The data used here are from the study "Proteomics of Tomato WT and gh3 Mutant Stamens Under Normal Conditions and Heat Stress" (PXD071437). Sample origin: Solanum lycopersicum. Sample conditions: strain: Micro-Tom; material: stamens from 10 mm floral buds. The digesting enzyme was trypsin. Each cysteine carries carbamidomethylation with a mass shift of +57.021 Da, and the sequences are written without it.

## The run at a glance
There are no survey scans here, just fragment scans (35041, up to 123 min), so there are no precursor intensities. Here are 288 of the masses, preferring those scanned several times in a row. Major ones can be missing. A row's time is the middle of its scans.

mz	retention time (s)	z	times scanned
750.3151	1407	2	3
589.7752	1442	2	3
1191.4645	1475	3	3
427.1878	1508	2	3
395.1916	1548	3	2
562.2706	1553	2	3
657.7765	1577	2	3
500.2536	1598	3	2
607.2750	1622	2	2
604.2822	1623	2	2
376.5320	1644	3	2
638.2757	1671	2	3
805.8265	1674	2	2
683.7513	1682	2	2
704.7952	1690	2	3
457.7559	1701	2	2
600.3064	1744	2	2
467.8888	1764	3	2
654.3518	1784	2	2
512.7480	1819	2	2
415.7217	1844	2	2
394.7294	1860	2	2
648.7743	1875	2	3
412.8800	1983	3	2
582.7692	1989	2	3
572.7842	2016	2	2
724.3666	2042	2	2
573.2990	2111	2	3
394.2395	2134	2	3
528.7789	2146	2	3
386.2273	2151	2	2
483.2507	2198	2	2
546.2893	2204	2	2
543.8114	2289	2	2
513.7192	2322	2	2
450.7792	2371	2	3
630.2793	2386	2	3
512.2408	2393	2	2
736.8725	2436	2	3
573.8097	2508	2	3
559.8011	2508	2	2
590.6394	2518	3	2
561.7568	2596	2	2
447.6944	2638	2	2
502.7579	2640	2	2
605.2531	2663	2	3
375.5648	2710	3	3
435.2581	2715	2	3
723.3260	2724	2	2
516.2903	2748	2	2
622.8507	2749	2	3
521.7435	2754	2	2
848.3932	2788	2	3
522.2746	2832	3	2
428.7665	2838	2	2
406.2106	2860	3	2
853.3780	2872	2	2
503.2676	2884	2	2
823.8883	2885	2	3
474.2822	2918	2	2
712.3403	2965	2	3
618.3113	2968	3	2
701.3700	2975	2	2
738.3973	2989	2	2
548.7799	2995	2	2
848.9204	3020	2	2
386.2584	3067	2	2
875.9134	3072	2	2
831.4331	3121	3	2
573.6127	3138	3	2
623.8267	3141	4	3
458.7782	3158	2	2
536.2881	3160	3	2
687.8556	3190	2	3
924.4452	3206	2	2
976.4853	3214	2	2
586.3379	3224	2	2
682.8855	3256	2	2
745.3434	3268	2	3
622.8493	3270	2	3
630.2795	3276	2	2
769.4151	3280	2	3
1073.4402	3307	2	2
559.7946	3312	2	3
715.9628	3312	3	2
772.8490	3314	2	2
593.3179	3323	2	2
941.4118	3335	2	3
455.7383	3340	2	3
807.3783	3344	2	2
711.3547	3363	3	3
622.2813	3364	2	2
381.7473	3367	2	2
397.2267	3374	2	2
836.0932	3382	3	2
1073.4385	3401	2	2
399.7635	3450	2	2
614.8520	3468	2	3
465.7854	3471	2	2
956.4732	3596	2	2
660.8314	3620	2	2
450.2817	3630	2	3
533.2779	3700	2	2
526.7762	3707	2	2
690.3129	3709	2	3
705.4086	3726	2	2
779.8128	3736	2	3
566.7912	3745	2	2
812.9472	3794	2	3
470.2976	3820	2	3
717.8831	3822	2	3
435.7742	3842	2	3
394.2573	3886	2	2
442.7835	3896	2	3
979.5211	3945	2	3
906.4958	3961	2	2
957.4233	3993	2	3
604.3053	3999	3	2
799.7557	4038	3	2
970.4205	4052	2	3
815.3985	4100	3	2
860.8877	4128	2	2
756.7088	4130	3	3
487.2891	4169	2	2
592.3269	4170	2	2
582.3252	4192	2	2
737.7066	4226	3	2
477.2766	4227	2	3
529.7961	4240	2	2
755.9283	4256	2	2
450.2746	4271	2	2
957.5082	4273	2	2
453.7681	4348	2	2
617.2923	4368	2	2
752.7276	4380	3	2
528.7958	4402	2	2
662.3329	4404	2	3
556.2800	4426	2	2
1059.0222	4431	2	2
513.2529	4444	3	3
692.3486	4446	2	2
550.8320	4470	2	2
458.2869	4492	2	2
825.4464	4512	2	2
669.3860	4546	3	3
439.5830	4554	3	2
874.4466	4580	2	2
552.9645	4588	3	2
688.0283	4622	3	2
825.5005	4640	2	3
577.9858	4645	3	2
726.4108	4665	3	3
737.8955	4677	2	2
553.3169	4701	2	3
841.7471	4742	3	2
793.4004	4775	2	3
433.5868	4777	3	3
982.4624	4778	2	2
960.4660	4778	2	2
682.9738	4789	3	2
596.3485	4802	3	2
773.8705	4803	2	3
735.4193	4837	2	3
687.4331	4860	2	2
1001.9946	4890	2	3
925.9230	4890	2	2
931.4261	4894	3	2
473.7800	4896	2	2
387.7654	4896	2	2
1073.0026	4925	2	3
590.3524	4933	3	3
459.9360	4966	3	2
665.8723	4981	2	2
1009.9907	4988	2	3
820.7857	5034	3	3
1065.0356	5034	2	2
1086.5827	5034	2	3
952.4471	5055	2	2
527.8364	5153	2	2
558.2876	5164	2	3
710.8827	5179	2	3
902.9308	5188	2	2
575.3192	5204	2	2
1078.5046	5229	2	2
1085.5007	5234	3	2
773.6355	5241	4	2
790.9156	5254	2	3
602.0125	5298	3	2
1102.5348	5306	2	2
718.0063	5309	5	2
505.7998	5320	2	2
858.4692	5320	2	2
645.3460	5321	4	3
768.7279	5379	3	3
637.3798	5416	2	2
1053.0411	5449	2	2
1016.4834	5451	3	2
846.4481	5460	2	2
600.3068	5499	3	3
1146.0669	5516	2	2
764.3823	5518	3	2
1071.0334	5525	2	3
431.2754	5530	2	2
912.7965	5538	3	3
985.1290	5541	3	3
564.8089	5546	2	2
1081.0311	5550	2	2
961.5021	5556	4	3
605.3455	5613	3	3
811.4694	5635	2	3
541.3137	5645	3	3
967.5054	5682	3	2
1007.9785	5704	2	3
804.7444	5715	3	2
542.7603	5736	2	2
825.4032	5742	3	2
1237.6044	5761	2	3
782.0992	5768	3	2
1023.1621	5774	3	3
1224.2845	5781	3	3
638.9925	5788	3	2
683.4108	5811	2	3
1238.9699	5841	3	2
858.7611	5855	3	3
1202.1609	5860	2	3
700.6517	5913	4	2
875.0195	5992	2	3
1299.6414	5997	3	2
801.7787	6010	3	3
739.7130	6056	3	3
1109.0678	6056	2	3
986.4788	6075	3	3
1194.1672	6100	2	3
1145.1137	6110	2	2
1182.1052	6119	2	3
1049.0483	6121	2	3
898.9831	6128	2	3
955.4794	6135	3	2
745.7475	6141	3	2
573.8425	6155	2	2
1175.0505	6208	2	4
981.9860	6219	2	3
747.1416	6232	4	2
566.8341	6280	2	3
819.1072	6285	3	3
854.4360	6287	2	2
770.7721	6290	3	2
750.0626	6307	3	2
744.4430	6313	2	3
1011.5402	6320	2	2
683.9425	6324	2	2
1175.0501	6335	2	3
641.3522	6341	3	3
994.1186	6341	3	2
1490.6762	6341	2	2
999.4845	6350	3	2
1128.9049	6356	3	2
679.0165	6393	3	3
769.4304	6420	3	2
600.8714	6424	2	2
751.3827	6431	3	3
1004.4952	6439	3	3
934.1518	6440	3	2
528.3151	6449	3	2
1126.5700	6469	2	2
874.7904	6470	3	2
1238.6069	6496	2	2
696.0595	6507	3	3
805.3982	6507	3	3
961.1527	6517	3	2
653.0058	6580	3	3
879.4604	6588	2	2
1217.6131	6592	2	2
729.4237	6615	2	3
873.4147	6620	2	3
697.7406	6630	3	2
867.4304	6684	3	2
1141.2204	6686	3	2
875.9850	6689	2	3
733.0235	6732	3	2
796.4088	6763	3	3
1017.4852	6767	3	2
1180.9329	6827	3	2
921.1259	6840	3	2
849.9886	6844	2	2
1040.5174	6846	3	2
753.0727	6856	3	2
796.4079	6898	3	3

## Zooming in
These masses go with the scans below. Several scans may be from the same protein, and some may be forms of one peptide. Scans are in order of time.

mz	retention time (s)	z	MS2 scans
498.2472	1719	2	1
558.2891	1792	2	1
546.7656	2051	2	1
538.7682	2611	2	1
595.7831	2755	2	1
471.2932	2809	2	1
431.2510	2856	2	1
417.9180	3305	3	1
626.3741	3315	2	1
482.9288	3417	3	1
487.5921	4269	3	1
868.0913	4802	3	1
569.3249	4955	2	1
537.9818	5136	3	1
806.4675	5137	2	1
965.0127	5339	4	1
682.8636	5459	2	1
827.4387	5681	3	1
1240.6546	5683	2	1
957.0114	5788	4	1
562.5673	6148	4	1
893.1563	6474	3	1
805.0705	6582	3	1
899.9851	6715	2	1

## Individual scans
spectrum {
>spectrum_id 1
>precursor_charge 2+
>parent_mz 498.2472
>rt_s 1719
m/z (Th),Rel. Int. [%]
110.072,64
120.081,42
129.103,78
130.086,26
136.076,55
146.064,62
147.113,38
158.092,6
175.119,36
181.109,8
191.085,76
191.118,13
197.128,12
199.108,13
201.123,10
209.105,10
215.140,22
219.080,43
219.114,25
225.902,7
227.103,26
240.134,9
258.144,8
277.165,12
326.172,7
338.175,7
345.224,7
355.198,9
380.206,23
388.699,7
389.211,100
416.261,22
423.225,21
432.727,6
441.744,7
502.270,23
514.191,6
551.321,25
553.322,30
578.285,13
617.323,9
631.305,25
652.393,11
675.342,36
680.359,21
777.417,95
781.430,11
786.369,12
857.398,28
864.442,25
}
What it could be:
1. MSPEKFEK, 99%
Protein: Uncharacterized protein (A0A3Q7JDN9)
Assignments: {"imm. F": 120.081, "y1-18": 129.103, "y1-17": 130.086, "y1": 147.113, "a2": 191.085, "internal PE-28": 199.108, "b2": 219.080, "internal PE": 227.103, "y2-18": 258.144, "internal PEK": 355.198, "y6-18(2+)": 380.206, "y6(2+)": 389.211, "y3": 423.225, "y7(2+)": 432.727, "internal PEKF": 502.270, "y4": 551.321, "internal PEKFE": 631.305, "y5": 680.359, "y6": 777.417, "y7": 864.442}

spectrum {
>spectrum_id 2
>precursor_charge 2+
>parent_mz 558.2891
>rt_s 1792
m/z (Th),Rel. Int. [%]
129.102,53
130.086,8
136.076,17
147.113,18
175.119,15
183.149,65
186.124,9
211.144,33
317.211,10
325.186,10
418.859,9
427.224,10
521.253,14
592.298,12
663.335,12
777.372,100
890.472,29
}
What it could be:
1. GAPLNAATDSAK, 99%
Protein: Uncharacterized protein (A0A3Q7JDN9)
Assignments: {"y1-18": 129.102, "y1-17": 130.086, "y1": 147.113, "internal PL-28": 183.149, "internal PL": 211.144, "internal PLN": 325.186, "y5": 521.253, "y6": 592.298, "y7": 663.335, "y8": 777.372, "y9": 890.472}

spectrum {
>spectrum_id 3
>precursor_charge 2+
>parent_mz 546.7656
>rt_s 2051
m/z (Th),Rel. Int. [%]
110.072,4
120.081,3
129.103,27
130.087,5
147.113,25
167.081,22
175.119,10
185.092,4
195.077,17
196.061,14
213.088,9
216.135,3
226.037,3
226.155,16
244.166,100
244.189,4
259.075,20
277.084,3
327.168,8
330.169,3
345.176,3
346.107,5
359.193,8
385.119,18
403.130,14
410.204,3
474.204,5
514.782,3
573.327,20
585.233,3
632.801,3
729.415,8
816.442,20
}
What it could be:
1. EM(ox)SGVTIDPK, 99%
Protein: Uncharacterized protein (A0A3Q7JDN9)
Assignments: {"y1-18": 129.103, "y1-17": 130.087, "y1": 147.113, "b2-64": 213.088, "y2-18": 226.155, "y2": 244.166, "b2-18": 259.075, "b2": 277.084, "internal TID": 330.169, "internal SGVT": 345.176, "b3-18": 346.107, "y3": 359.193, "b4-18": 403.130, "y5": 573.327, "y7": 729.415, "y8": 816.442}

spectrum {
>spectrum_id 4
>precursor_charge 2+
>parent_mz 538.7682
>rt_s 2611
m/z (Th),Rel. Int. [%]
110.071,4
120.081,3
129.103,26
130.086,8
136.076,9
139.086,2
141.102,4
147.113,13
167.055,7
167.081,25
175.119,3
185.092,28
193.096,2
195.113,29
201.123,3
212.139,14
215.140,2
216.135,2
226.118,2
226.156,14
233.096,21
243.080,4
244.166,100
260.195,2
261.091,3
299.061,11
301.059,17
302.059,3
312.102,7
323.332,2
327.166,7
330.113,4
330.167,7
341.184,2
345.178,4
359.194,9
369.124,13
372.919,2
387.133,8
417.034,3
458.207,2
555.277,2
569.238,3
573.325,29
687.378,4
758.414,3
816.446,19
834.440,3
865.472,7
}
Relative to scan 3, this peptide measures about 15.99 Da lighter. Shared peaks include scan 3's y1, y2, y3, y5 and y8. Moved by the same mass: that scan's b2 to 261.091.
What it could be:
1. EMSGVTIDPK, 99%
Protein: Uncharacterized protein (A0A3Q7JDN9)
Assignments: {"y1-18": 129.103, "y1-17": 130.086, "y1": 147.113, "internal VT": 201.123, "internal TI": 215.140, "y2-18": 226.156, "a2": 233.096, "b2-18": 243.080, "y2": 244.166, "b2": 261.091, "b3-18": 330.113, "internal TID": 330.167, "y3-18": 341.184, "internal SGVT": 345.178, "y3": 359.194, "b4-18": 387.133, "y5": 573.325, "y8": 816.446}

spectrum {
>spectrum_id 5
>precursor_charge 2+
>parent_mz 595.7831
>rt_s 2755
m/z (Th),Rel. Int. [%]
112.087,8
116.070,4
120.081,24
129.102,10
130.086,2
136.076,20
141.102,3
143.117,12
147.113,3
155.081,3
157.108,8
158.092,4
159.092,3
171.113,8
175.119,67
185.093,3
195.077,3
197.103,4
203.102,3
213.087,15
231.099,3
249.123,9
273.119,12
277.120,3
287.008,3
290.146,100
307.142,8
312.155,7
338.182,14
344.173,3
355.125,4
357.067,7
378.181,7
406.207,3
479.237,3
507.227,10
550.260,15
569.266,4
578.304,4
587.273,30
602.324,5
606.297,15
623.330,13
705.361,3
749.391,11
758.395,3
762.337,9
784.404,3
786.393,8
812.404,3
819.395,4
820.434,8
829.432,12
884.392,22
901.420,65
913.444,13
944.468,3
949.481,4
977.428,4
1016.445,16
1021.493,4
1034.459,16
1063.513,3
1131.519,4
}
What it could be:
1. RGFYVYDDR, 99%
Protein: Uncharacterized protein (A0A3Q7JDN9)
Assignments: {"imm. R-17": 112.087, "imm. F": 120.081, "imm. Y": 136.076, "y1-18": 157.108, "y1-17": 158.092, "y1": 175.119, "b2-17": 197.103, "y2-17": 273.119, "y2": 290.146, "b3-17": 344.173, "precursor-17(2+)": 587.273, "b5": 623.330, "a6": 758.395, "b6": 786.393, "b7-17": 884.392, "b7": 901.420, "y7": 977.428, "b8": 1016.445, "y8": 1034.459}
Probably mixed in: QNEAFNAELR (2+, m/z 596.29): y5 602.324, y6 749.391, y7 820.434, y9 1063.513

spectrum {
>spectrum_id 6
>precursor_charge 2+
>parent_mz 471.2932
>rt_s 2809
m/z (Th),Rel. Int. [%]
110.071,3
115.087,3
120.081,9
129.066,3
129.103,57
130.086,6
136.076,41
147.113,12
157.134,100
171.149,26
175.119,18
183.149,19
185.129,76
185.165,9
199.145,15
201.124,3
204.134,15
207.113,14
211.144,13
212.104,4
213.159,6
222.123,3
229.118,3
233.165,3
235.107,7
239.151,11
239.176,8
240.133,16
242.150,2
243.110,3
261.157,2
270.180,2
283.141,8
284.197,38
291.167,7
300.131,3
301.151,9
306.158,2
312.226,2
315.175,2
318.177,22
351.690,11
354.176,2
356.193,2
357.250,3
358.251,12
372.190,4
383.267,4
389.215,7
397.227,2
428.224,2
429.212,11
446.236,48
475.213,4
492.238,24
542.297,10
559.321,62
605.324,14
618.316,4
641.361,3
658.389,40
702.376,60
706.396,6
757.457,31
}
What it could be:
1. AIVVIGANGK, 99%
Protein: Uncharacterized protein (A0A3Q7JDN9)
Assignments: {"internal GA": 129.066, "y1-18": 129.103, "y1-17": 130.086, "y1": 147.113, "a2": 157.134, "internal VV-28": 171.149, "b2": 185.129, "internal IV-28": 185.165, "internal VV": 199.145, "y2": 204.134, "internal IV": 213.159, "internal IGA": 242.150, "internal GAN": 243.110, "internal VIG": 270.180, "b3": 284.197, "internal GANG": 300.131, "y3-17": 301.151, "internal IVV": 312.226, "y3": 318.177, "internal IGAN": 356.193, "y4-17": 372.190, "b4": 383.267, "y4": 389.215, "y5-17": 429.212, "y5": 446.236, "y6-17": 542.297, "y6": 559.321, "y7-17": 641.361, "y7": 658.389, "y8": 757.457}

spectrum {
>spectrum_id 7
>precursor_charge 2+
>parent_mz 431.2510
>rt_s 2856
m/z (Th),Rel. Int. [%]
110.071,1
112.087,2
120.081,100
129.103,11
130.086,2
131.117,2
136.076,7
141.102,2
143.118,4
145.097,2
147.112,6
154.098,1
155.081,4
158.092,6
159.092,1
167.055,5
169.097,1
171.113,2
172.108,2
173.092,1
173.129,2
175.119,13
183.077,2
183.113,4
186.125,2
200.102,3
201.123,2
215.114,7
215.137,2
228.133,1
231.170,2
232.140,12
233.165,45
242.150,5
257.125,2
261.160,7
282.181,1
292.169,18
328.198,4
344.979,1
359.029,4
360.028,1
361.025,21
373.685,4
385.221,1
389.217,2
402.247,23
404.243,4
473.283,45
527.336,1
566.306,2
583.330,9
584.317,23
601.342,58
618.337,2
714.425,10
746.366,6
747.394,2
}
What it could be:
1. FLQAGLGR, 99%
Protein: Uncharacterized protein (A0A3Q7JDN9)
Assignments: {"imm. R-17": 112.087, "imm. F": 120.081, "internal GL-28": 143.118, "y1-17": 158.092, "internal GL": 171.113, "internal QA-28": 172.108, "y1": 175.119, "internal QA": 200.102, "y2-17": 215.114, "internal GLG": 228.133, "y2": 232.140, "a2": 233.165, "internal LQ": 242.150, "internal QAG": 257.125, "b2": 261.160, "y3-17": 328.198, "y4-17": 385.221, "b3": 389.217, "y4": 402.247, "y5": 473.283, "y6-17": 584.317, "y6": 601.342, "y7": 714.425}

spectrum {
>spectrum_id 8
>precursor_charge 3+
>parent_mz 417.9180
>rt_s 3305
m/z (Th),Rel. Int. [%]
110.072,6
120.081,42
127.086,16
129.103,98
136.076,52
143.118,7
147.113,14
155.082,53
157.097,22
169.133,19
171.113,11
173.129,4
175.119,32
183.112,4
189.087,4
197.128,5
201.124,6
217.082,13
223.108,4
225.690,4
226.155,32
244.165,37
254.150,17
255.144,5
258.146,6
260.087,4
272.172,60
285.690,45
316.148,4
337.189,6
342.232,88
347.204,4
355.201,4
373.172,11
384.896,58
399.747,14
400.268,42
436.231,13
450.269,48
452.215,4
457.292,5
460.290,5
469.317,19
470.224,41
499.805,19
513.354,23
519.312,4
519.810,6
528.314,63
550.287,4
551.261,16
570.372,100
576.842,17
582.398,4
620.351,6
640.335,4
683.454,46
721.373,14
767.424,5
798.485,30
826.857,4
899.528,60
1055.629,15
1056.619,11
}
What it could be:
1. VPGVTDLGLKPR, 99%
Protein: Uncharacterized protein (A0A3Q7JDN9)
Assignments: {"internal PG-28": 127.086, "internal GV-28": 129.103, "internal LG-28": 143.118, "internal PG": 155.082, "internal GV": 157.097, "a2": 169.133, "internal LG": 171.113, "internal VT-28": 173.129, "y1": 175.119, "internal VT-18": 183.112, "internal TD-28": 189.087, "b2": 197.128, "internal VT": 201.124, "internal TD": 217.082, "a3": 226.155, "b3": 254.150, "y2-17": 255.144, "internal GVT": 258.146, "y2": 272.172, "y5(2+)": 285.690, "internal VTD": 316.148, "y6(2+)": 342.232, "internal GVTD": 373.172, "y11(3+)": 384.896, "y7(2+)": 399.747, "y3": 400.268, "y8(2+)": 450.269, "internal PGVTD": 470.224, "y9(2+)": 499.805, "y4": 513.354, "y10-18(2+)": 519.312, "y10(2+)": 528.314, "y5": 570.372, "y11(2+)": 576.842, "y6": 683.454, "y7": 798.485, "y8": 899.528, "y10": 1055.629}

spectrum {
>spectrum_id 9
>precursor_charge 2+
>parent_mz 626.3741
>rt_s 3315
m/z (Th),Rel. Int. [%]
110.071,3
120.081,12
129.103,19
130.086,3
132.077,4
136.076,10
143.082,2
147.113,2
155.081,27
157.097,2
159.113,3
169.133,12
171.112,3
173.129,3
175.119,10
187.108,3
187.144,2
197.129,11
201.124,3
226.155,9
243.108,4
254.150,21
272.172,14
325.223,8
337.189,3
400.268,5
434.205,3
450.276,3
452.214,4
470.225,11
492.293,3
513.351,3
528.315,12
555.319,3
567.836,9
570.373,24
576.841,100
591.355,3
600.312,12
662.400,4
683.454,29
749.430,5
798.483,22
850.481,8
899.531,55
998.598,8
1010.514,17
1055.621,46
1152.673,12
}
The same neutral mass as scan 8, at another charge and at about the same time. Shared peaks include that scan's y4, y5, y6, y7, y8, y10, y10(2+) and y11(2+).
What it could be:
1. VPGVTDLGLKPR, 99%
Protein: Uncharacterized protein (A0A3Q7JDN9)
Assignments: {"internal GV-28": 129.103, "internal PG": 155.081, "internal GV": 157.097, "a2": 169.133, "internal LG": 171.112, "internal VT-28": 173.129, "y1": 175.119, "b2": 197.129, "internal VT": 201.124, "a3": 226.155, "b3": 254.150, "y2": 272.172, "y3": 400.268, "internal PGVTD": 470.225, "y4": 513.351, "y10(2+)": 528.315, "y11-18(2+)": 567.836, "y5": 570.373, "y11(2+)": 576.841, "y6": 683.454, "y7": 798.483, "y8": 899.531, "y9": 998.598, "y10": 1055.621, "y11": 1152.673}

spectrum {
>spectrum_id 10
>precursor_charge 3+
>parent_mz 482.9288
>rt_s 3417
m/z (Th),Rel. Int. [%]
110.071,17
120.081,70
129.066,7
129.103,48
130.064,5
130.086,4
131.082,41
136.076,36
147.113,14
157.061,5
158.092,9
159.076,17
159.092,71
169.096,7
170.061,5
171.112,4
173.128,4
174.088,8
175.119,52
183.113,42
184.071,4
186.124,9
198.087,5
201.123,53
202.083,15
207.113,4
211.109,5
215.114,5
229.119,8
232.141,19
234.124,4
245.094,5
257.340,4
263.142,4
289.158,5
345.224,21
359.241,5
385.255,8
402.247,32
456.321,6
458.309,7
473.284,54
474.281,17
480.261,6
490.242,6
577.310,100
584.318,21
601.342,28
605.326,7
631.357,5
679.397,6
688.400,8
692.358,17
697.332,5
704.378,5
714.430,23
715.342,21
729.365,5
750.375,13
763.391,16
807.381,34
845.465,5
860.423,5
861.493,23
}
Relative to scan 7, this peptide measures about 585.28 Da heavier. The peaks in common include that scan's y1, y2, y4, y5, y6 and y7.
What it could be:
1. EVNDKFLQAGLGR, 99%
Protein: Uncharacterized protein (A0A3Q7JDN9)
Assignments: {"imm. F": 120.081, "y1-17": 158.092, "y1": 175.119, "a2": 201.123, "b2-18": 211.109, "y2-17": 215.114, "b2": 229.119, "y2": 232.141, "y3": 345.224, "y4": 402.247, "y5": 473.284, "y6-17": 584.318, "y6": 601.342, "y7": 714.430, "b6-18": 715.342, "y8": 861.493}

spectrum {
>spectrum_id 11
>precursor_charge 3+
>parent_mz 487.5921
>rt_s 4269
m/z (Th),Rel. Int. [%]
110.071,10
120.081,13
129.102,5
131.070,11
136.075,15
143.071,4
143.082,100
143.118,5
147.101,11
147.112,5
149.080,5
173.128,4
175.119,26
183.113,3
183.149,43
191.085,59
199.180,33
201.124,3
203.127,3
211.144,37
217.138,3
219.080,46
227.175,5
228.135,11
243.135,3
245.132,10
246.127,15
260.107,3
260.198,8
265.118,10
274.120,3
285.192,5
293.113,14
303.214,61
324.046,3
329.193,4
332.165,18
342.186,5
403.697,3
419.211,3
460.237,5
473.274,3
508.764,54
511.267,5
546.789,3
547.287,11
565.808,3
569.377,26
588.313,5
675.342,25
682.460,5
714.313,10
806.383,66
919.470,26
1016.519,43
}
What it could be:
1. SMLIPLMQEDKR, 99%
Protein: Uncharacterized protein (A0A3Q7JDN9)
Assignments: {"y1": 175.119, "internal IP-28": 183.149, "a2": 191.085, "internal LI-28": 199.180, "internal IP": 211.144, "internal ML-28": 217.138, "b2": 219.080, "internal LI": 227.175, "internal ML": 245.132, "internal MQ": 260.107, "y2": 303.214, "b3": 332.165, "internal PLM": 342.186, "y6(2+)": 403.697, "y7(2+)": 460.237, "y8(2+)": 508.764, "y4": 547.287, "y5": 675.342, "internal PLMQED": 714.313, "y6": 806.383, "y7": 919.470, "y8": 1016.519}

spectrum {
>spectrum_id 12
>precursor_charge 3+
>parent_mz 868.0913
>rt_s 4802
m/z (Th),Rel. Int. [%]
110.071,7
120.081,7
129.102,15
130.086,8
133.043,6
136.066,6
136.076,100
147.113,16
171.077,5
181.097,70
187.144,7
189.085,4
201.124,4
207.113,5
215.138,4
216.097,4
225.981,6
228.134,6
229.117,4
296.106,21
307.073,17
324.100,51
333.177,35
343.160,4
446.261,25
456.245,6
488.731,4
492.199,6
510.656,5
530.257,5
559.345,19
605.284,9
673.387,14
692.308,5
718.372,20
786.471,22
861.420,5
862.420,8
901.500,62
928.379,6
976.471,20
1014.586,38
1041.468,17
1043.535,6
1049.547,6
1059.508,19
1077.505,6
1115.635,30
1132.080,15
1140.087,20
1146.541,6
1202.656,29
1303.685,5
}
What it could be:
1. YCPPHCILGSNTSTIDLNLIGEK, 99%
Protein: Uncharacterized protein (A0A3Q7JDN9)
Assignments: {"imm. H": 110.071, "y1-18": 129.102, "y1-17": 130.086, "imm. C(cam)": 133.043, "imm. Y": 136.076, "y1": 147.113, "internal TS-18": 171.077, "internal TI-28": 187.144, "internal TS": 189.085, "internal ID-28": 201.124, "internal TI": 215.138, "internal NT": 216.097, "internal LN": 228.134, "internal ID": 229.117, "a2": 296.106, "b2": 324.100, "y3": 333.177, "internal DLN": 343.160, "y4": 446.261, "internal IDLN": 456.245, "internal CPPH": 492.199, "y5": 559.345, "internal PPHCI": 605.284, "y6": 673.387, "internal PPHCIL": 718.372, "y7": 786.471, "precursor-17(3+)": 862.420, "y8": 901.500, "b7": 928.379, "y9": 1014.586, "b8": 1041.468, "y10": 1115.635, "y21(2+)": 1140.087, "y11": 1202.656}

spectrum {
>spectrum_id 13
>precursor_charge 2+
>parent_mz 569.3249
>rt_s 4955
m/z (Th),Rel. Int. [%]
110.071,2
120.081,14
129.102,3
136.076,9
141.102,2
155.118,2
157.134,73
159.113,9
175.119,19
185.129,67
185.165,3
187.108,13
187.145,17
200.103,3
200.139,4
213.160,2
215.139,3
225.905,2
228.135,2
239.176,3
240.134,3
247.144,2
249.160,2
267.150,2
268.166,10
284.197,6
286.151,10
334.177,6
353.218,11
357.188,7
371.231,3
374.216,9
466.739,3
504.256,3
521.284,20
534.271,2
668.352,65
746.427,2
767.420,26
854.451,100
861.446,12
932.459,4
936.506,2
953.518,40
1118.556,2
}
What it could be:
1. ALVSVFFAQR, 99%
Protein: Uncharacterized protein (A0A3Q7JDN9)
Assignments: {"imm. F": 120.081, "a2": 157.134, "internal VS-28": 159.113, "y1": 175.119, "b2": 185.129, "internal LV-28": 185.165, "internal VS": 187.108, "internal AQ": 200.103, "internal LV": 213.160, "internal VF": 247.144, "b3": 284.197, "y2-17": 286.151, "internal SVF": 334.177, "b4-18": 353.218, "y3-17": 357.188, "b4": 371.231, "y3": 374.216, "y4-17": 504.256, "y4": 521.284, "y5": 668.352, "b7-18": 746.427, "y6": 767.420, "y7": 854.451, "y8": 953.518}

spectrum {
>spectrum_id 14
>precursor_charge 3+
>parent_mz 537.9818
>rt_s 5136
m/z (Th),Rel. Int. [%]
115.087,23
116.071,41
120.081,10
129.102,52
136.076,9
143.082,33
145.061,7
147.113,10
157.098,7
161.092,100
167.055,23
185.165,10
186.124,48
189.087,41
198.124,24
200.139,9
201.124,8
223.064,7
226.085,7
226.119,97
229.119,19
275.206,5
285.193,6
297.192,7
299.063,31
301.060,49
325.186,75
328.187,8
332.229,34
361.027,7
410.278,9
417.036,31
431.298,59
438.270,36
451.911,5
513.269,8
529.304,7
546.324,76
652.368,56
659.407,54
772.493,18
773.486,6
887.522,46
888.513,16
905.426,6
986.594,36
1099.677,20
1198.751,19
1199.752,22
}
What it could be:
1. TSPQVIVDLLDVGKK, 99%
Protein: Uncharacterized protein (A0A3Q7JDN9)
Assignments: {"y1-18": 129.102, "y1": 147.113, "a2": 161.092, "b2": 189.087, "y2": 275.206, "internal VGK": 285.193, "internal PQV": 325.186, "internal IVD": 328.187, "y3": 332.229, "y4": 431.298, "internal PQVI": 438.270, "b5": 513.269, "y5-17": 529.304, "y5": 546.324, "internal PQVIVD": 652.368, "y6": 659.407, "y7": 772.493, "y8": 887.522, "y9": 986.594, "y10": 1099.677, "y11": 1198.751, "y11+i": 1199.752}

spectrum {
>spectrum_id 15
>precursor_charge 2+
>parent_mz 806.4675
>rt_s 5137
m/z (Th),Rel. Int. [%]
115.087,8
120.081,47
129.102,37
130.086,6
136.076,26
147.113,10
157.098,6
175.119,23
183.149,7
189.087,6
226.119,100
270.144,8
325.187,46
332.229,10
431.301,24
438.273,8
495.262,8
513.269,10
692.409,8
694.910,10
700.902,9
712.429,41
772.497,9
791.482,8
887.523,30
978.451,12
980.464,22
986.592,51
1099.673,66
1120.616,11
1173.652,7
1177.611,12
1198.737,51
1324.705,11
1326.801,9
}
The same neutral mass as scan 14, at another charge and at about the same time. Shared peaks include scan 14's y1, y3, y4, y7, y8, y9, y10 and y11.
What it could be:
1. TSPQVIVDLLDVGKK, 99%
Protein: Uncharacterized protein (A0A3Q7JDN9)
Assignments: {"y1-18": 129.102, "y1-17": 130.086, "y1": 147.113, "internal VG": 157.098, "b2": 189.087, "internal PQ": 226.119, "internal PQV": 325.187, "y3": 332.229, "y4": 431.301, "internal PQVI": 438.273, "b5-18": 495.262, "b5": 513.269, "y13(2+)": 712.429, "y7": 772.497, "y8": 887.523, "y9": 986.592, "y10": 1099.673, "y11": 1198.737, "y12": 1326.801}

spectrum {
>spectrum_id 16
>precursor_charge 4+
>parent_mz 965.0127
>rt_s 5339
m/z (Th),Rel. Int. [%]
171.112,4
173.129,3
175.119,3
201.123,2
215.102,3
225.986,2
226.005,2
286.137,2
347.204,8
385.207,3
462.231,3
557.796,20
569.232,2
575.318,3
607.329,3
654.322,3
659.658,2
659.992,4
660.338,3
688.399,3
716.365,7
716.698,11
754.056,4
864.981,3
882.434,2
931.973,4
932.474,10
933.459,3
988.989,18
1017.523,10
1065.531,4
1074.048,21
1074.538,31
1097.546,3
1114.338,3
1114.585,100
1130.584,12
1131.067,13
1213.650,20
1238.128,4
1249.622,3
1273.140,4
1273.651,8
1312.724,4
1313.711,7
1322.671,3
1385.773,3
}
What it could be:
1. SLEM(ox)M(ox)LTSKPVKGEEAVNLGLVDAVVPSNQLLDTAR, 90%
Protein: Uncharacterized protein (A0A3Q7JDN9)
Assignments: {"internal AV": 171.112, "a2": 173.129, "y1": 175.119, "b2": 201.123, "internal VD": 215.102, "internal VDA": 286.137, "y3": 347.204, "internal GLVD": 385.207, "y4": 462.231, "y10(2+)": 557.796, "y5": 575.318, "y11(2+)": 607.329, "b18(3+)": 659.658, "b18(3+)+i": 659.992, "y6": 688.399, "b20(3+)": 716.365, "b20(3+)+i": 716.698, "b21(3+)": 754.056, "b16(2+)": 882.434, "b17(2+)": 931.973, "b18(2+)": 988.989, "y9": 1017.523, "b20-17(2+)": 1065.531, "b20(2+)": 1074.048, "y10-17": 1097.546, "y10": 1114.585, "b21(2+)": 1130.584, "y11": 1213.650, "b11": 1249.622, "b24(2+)": 1273.140, "b24(2+)+i": 1273.651, "y12": 1312.724, "b12-64": 1313.711, "b25(2+)": 1322.671}

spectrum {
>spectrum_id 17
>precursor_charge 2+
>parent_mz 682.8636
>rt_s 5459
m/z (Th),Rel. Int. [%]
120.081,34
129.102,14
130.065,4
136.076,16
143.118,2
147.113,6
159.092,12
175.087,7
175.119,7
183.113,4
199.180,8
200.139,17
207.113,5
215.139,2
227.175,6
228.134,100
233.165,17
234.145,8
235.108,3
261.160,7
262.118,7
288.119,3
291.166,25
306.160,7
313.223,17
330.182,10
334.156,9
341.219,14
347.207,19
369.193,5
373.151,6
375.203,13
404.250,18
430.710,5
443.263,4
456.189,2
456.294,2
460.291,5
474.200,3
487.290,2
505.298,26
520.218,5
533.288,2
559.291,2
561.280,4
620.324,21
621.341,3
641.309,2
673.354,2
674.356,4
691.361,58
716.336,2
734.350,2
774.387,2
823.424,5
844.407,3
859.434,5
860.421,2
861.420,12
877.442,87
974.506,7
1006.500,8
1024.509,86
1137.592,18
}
What it could be:
1. GGIIFWADTLGSK, 99%
Protein: Uncharacterized protein (A0A3Q7JDN9)
Assignments: {"imm. F": 120.081, "y1-18": 129.102, "y1": 147.113, "imm. W": 159.092, "internal II-28": 199.180, "a3": 200.139, "internal TL": 215.139, "internal II": 227.175, "b3": 228.134, "internal IF-28": 233.165, "y2": 234.145, "internal IF": 261.160, "internal ADT": 288.119, "y3": 291.166, "internal FW-28": 306.160, "a4": 313.223, "internal FW": 334.156, "b4": 341.219, "internal WAD": 373.151, "y4": 404.250, "y8-17(2+)": 430.710, "internal WADT": 474.200, "y5-18": 487.290, "y5": 505.298, "internal FWAD": 520.218, "y6": 620.324, "y7-18": 673.354, "y7": 691.361, "y8-18": 859.434, "b8": 860.421, "y8": 877.442, "y9-18": 1006.500, "y9": 1024.509, "y10": 1137.592}

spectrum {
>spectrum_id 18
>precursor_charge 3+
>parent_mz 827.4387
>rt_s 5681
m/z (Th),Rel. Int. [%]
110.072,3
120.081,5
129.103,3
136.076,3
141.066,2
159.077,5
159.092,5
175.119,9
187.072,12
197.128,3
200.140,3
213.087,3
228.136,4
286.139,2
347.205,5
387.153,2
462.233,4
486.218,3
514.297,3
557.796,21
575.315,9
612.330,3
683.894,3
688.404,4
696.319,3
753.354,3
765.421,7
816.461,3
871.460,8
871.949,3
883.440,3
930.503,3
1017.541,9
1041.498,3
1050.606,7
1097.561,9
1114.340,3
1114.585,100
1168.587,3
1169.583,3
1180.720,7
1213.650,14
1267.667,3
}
Relative to scan 16, this peptide measures about 1376.73 Da lighter. Shared peaks include that scan's y3, y4, y5, y6, y9, y10, y10(2+) and y11.
What it could be:
1. GEEAVNLGLVDAVVPSNQLLDTAR, 99%
Protein: Uncharacterized protein (A0A3Q7JDN9)
Assignments: {"a2": 159.077, "y1": 175.119, "b2": 187.072, "internal VP": 197.128, "internal NL-28": 200.140, "internal NL": 228.136, "internal VDA": 286.139, "y3": 347.205, "b4": 387.153, "y4": 462.233, "b5": 486.218, "y10(2+)": 557.796, "y5": 575.315, "y6": 688.404, "b7-17": 696.319, "b8-17": 753.354, "y22(3+)": 765.421, "y7": 816.461, "b9": 883.440, "y8": 930.503, "y9": 1017.541, "b11": 1097.561, "y10": 1114.585, "b12": 1168.587, "b12+i": 1169.583, "y11": 1213.650, "b13": 1267.667}

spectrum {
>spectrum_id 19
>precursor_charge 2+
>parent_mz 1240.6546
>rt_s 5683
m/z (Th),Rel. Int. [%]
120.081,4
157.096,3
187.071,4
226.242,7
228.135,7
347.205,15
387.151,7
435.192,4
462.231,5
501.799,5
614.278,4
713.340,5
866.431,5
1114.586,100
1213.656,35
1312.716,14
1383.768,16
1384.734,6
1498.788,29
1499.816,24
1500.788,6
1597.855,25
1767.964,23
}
The same neutral mass as scan 18, at another charge and at about the same time. Shared peaks include scan 18's b2, b4, y3, y4, y10 and y11.
What it could be:
1. GEEAVNLGLVDAVVPSNQLLDTAR, 90%
Protein: Uncharacterized protein (A0A3Q7JDN9)
Assignments: {"b2": 187.071, "internal NL": 228.135, "y3": 347.205, "b4": 387.151, "y4": 462.231, "b7": 713.340, "b9-17": 866.431, "y10": 1114.586, "y11": 1213.656, "y12": 1312.716, "y13": 1383.768, "y14": 1498.788, "y15": 1597.855, "y17": 1767.964}

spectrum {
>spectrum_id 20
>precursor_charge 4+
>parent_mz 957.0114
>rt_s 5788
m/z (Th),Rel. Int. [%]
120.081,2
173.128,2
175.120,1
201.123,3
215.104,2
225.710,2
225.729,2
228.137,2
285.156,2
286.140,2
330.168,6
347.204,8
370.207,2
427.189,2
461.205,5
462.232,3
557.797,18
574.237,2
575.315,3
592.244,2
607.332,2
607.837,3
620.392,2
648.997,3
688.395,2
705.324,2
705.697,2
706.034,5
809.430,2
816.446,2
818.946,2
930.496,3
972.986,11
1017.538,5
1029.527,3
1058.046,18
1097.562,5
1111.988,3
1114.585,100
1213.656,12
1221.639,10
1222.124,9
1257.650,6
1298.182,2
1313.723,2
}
Against scan 16, the neutral mass is about 32.01 Da lighter. Recurring here: that scan's y4, y5, y6, y9, y10, y10(2+), y11 and y11(2+). Shifted by that mass, divided by the ion's charge: that scan's b18(2+) to 972.986, b18(3+) to 648.997, b20(2+) to 1058.046, b20(3+) to 705.697.
What it could be:
1. SLEMMLTSKPVKGEEAVNLGLVDAVVPSNQLLDTAR, 99%
Protein: Uncharacterized protein (A0A3Q7JDN9)
Assignments: {"a2": 173.128, "y1": 175.120, "b2": 201.123, "internal VD": 215.104, "internal NL": 228.137, "internal AVN": 285.156, "internal VDA": 286.140, "b3": 330.168, "y3": 347.204, "b4": 461.205, "y4": 462.232, "y10(2+)": 557.797, "b5-18": 574.237, "y5": 575.315, "b5": 592.244, "y11(2+)": 607.332, "y11(2+)+i": 607.837, "b18(3+)": 648.997, "y6": 688.395, "b6": 705.324, "b20(3+)": 705.697, "y7": 816.446, "y8": 930.496, "b18(2+)": 972.986, "y9": 1017.538, "b19(2+)": 1029.527, "b20(2+)": 1058.046, "y10-17": 1097.562, "y10": 1114.585, "y11": 1213.656, "b23(2+)": 1221.639, "b25-17(2+)": 1298.182}

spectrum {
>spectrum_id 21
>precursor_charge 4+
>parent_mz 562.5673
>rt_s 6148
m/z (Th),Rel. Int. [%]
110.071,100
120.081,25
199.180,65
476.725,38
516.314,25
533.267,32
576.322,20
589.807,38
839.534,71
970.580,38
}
What it could be:
1. IIGAHFFSPAHVMPLLEIVR, 60%
Protein: Uncharacterized protein (A0A3Q7JDN9), if the peptide is right
Assignments: {"imm. H": 110.071, "imm. F": 120.081, "a2": 199.180, "y4": 516.314, "b11(2+)": 589.807, "y7": 839.534, "y8": 970.580}

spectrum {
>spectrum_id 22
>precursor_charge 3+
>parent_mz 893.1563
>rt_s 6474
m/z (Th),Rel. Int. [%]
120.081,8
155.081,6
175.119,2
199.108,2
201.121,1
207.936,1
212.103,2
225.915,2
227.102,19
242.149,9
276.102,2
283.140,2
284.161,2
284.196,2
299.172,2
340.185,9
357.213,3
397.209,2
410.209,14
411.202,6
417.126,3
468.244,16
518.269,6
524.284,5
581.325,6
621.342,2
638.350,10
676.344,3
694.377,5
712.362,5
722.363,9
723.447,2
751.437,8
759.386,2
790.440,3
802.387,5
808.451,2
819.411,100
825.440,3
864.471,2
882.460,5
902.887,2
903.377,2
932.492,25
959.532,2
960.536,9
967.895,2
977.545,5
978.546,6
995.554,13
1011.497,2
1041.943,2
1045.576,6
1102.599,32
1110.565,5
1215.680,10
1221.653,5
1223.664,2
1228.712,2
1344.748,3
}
What it could be:
1. ISTPNAQLGLPELQLGILPGFGGTQR, 99%
Protein: Uncharacterized protein (A0A3Q7JDN9)
Assignments: {"imm. F": 120.081, "internal PG": 155.081, "y1": 175.119, "internal TP": 199.108, "b2": 201.121, "internal PN": 212.103, "internal PE": 227.102, "internal QL": 242.149, "internal PNA": 283.140, "b3-18": 284.161, "internal LGL": 284.196, "internal QLG": 299.172, "internal LPE": 340.185, "internal GLPE": 397.209, "y8(2+)": 410.209, "internal PELQ": 468.244, "y5": 518.269, "internal PNAQL": 524.284, "internal PELQL": 581.325, "internal PELQLG": 638.350, "b7": 712.362, "y7": 722.363, "y8-17": 802.387, "y8": 819.411, "b8": 825.440, "b9": 882.460, "y9": 932.492, "b10-18": 977.545, "b10-18+i": 978.546, "b10": 995.554, "y10": 1045.576, "y11": 1102.599, "y12": 1215.680, "b12": 1221.653}

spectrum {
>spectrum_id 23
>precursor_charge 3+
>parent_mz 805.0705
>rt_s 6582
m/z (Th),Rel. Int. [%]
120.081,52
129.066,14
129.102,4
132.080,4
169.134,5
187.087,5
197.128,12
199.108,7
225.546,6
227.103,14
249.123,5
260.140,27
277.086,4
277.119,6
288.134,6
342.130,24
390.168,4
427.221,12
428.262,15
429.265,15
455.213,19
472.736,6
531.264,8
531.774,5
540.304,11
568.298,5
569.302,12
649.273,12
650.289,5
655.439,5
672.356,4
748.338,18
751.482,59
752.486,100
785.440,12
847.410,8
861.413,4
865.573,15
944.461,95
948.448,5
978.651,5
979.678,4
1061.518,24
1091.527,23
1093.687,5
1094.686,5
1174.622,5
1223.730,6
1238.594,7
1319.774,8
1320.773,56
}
What it could be:
1. LSDKDIIEM(ox)IFFPVVNEACR via the M+1 peak, 90%
Protein: Uncharacterized protein (A0A3Q7JDN9)
Assignments: {"imm. F": 120.081, "internal IEM(ox)": 390.168, "b4-17": 427.221, "y8(2+)": 472.736, "b9(2+)": 531.264, "y5": 649.273, "b6": 672.356, "y6": 748.338, "b7": 785.440, "y7": 847.410, "y8": 944.461, "b9": 1061.518, "y9": 1091.527, "y10": 1238.594}

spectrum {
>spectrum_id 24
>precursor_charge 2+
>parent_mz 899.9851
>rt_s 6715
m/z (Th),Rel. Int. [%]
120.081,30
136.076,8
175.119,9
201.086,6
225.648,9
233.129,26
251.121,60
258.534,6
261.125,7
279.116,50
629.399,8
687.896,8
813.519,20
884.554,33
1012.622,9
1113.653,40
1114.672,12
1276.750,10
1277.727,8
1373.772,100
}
What it could be:
1. MFFPYTQAALLLVER, 99%
Protein: Uncharacterized protein (A0A3Q7JDN9)
Assignments: {"imm. F": 120.081, "imm. Y": 136.076, "y1": 175.119, "internal PY-28": 233.129, "a2": 251.121, "internal PY": 261.125, "b2": 279.116, "y5": 629.399, "y7": 813.519, "y8": 884.554, "y9": 1012.622, "y10": 1113.653, "y12": 1373.772}

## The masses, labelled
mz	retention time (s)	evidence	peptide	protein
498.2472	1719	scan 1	MSPEKFEK	Uncharacterized protein (A0A3Q7JDN9)
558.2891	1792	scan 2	GAPLNAATDSAK	Uncharacterized protein (A0A3Q7JDN9)
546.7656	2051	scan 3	EM(ox)SGVTIDPK	Uncharacterized protein (A0A3Q7JDN9)
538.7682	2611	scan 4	EMSGVTIDPK	Uncharacterized protein (A0A3Q7JDN9)
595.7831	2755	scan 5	RGFYVYDDR	Uncharacterized protein (A0A3Q7JDN9)
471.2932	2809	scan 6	AIVVIGANGK	Uncharacterized protein (A0A3Q7JDN9)
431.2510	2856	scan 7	FLQAGLGR	Uncharacterized protein (A0A3Q7JDN9)
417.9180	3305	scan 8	VPGVTDLGLKPR	Uncharacterized protein (A0A3Q7JDN9)
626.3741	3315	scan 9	VPGVTDLGLKPR	Uncharacterized protein (A0A3Q7JDN9)
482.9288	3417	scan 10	EVNDKFLQAGLGR	Uncharacterized protein (A0A3Q7JDN9)
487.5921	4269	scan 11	SMLIPLMQEDKR	Uncharacterized protein (A0A3Q7JDN9)
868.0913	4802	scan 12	YCPPHCILGSNTSTIDLNLIGEK	Uncharacterized protein (A0A3Q7JDN9)
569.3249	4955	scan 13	ALVSVFFAQR	Uncharacterized protein (A0A3Q7JDN9)
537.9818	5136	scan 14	TSPQVIVDLLDVGKK	Uncharacterized protein (A0A3Q7JDN9)
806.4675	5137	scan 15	TSPQVIVDLLDVGKK	Uncharacterized protein (A0A3Q7JDN9)
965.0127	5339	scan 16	SLEM(ox)M(ox)LTSKPVKGEEAVNLGLVDAVVPSNQLLDTAR	Uncharacterized protein (A0A3Q7JDN9)
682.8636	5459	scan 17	GGIIFWADTLGSK	Uncharacterized protein (A0A3Q7JDN9)
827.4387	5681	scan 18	GEEAVNLGLVDAVVPSNQLLDTAR	Uncharacterized protein (A0A3Q7JDN9)
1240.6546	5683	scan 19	GEEAVNLGLVDAVVPSNQLLDTAR	Uncharacterized protein (A0A3Q7JDN9)
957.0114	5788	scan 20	SLEMMLTSKPVKGEEAVNLGLVDAVVPSNQLLDTAR	Uncharacterized protein (A0A3Q7JDN9)
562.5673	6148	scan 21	IIGAHFFSPAHVMPLLEIVR (uncertain)	Uncharacterized protein (A0A3Q7JDN9), if the peptide is right
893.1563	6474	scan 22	ISTPNAQLGLPELQLGILPGFGGTQR	Uncharacterized protein (A0A3Q7JDN9)
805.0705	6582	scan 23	LSDKDIIEM(ox)IFFPVVNEACR via the M+1 peak	Uncharacterized protein (A0A3Q7JDN9)
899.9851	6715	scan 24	MFFPYTQAALLLVER	Uncharacterized protein (A0A3Q7JDN9)

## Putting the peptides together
- Scans 1, 2, 3, 4, 5, 6, 7, 8, 9, 10, 11, 12, 13, 14, 15, 16, 17, 18, 19, 20, 22, 23 and 24: 18 peptides of Uncharacterized protein (A0A3Q7JDN9). These scans cover residues 56-65, 156-181, 191-226, 313-322, 327-338, 370-382, 396-403, 444-466, 496-510, 529-543, 593-604, 611-619, 637-646, 650-669, 697-709 and 739-750 of its 753 residues. Scan 21 may belong here too.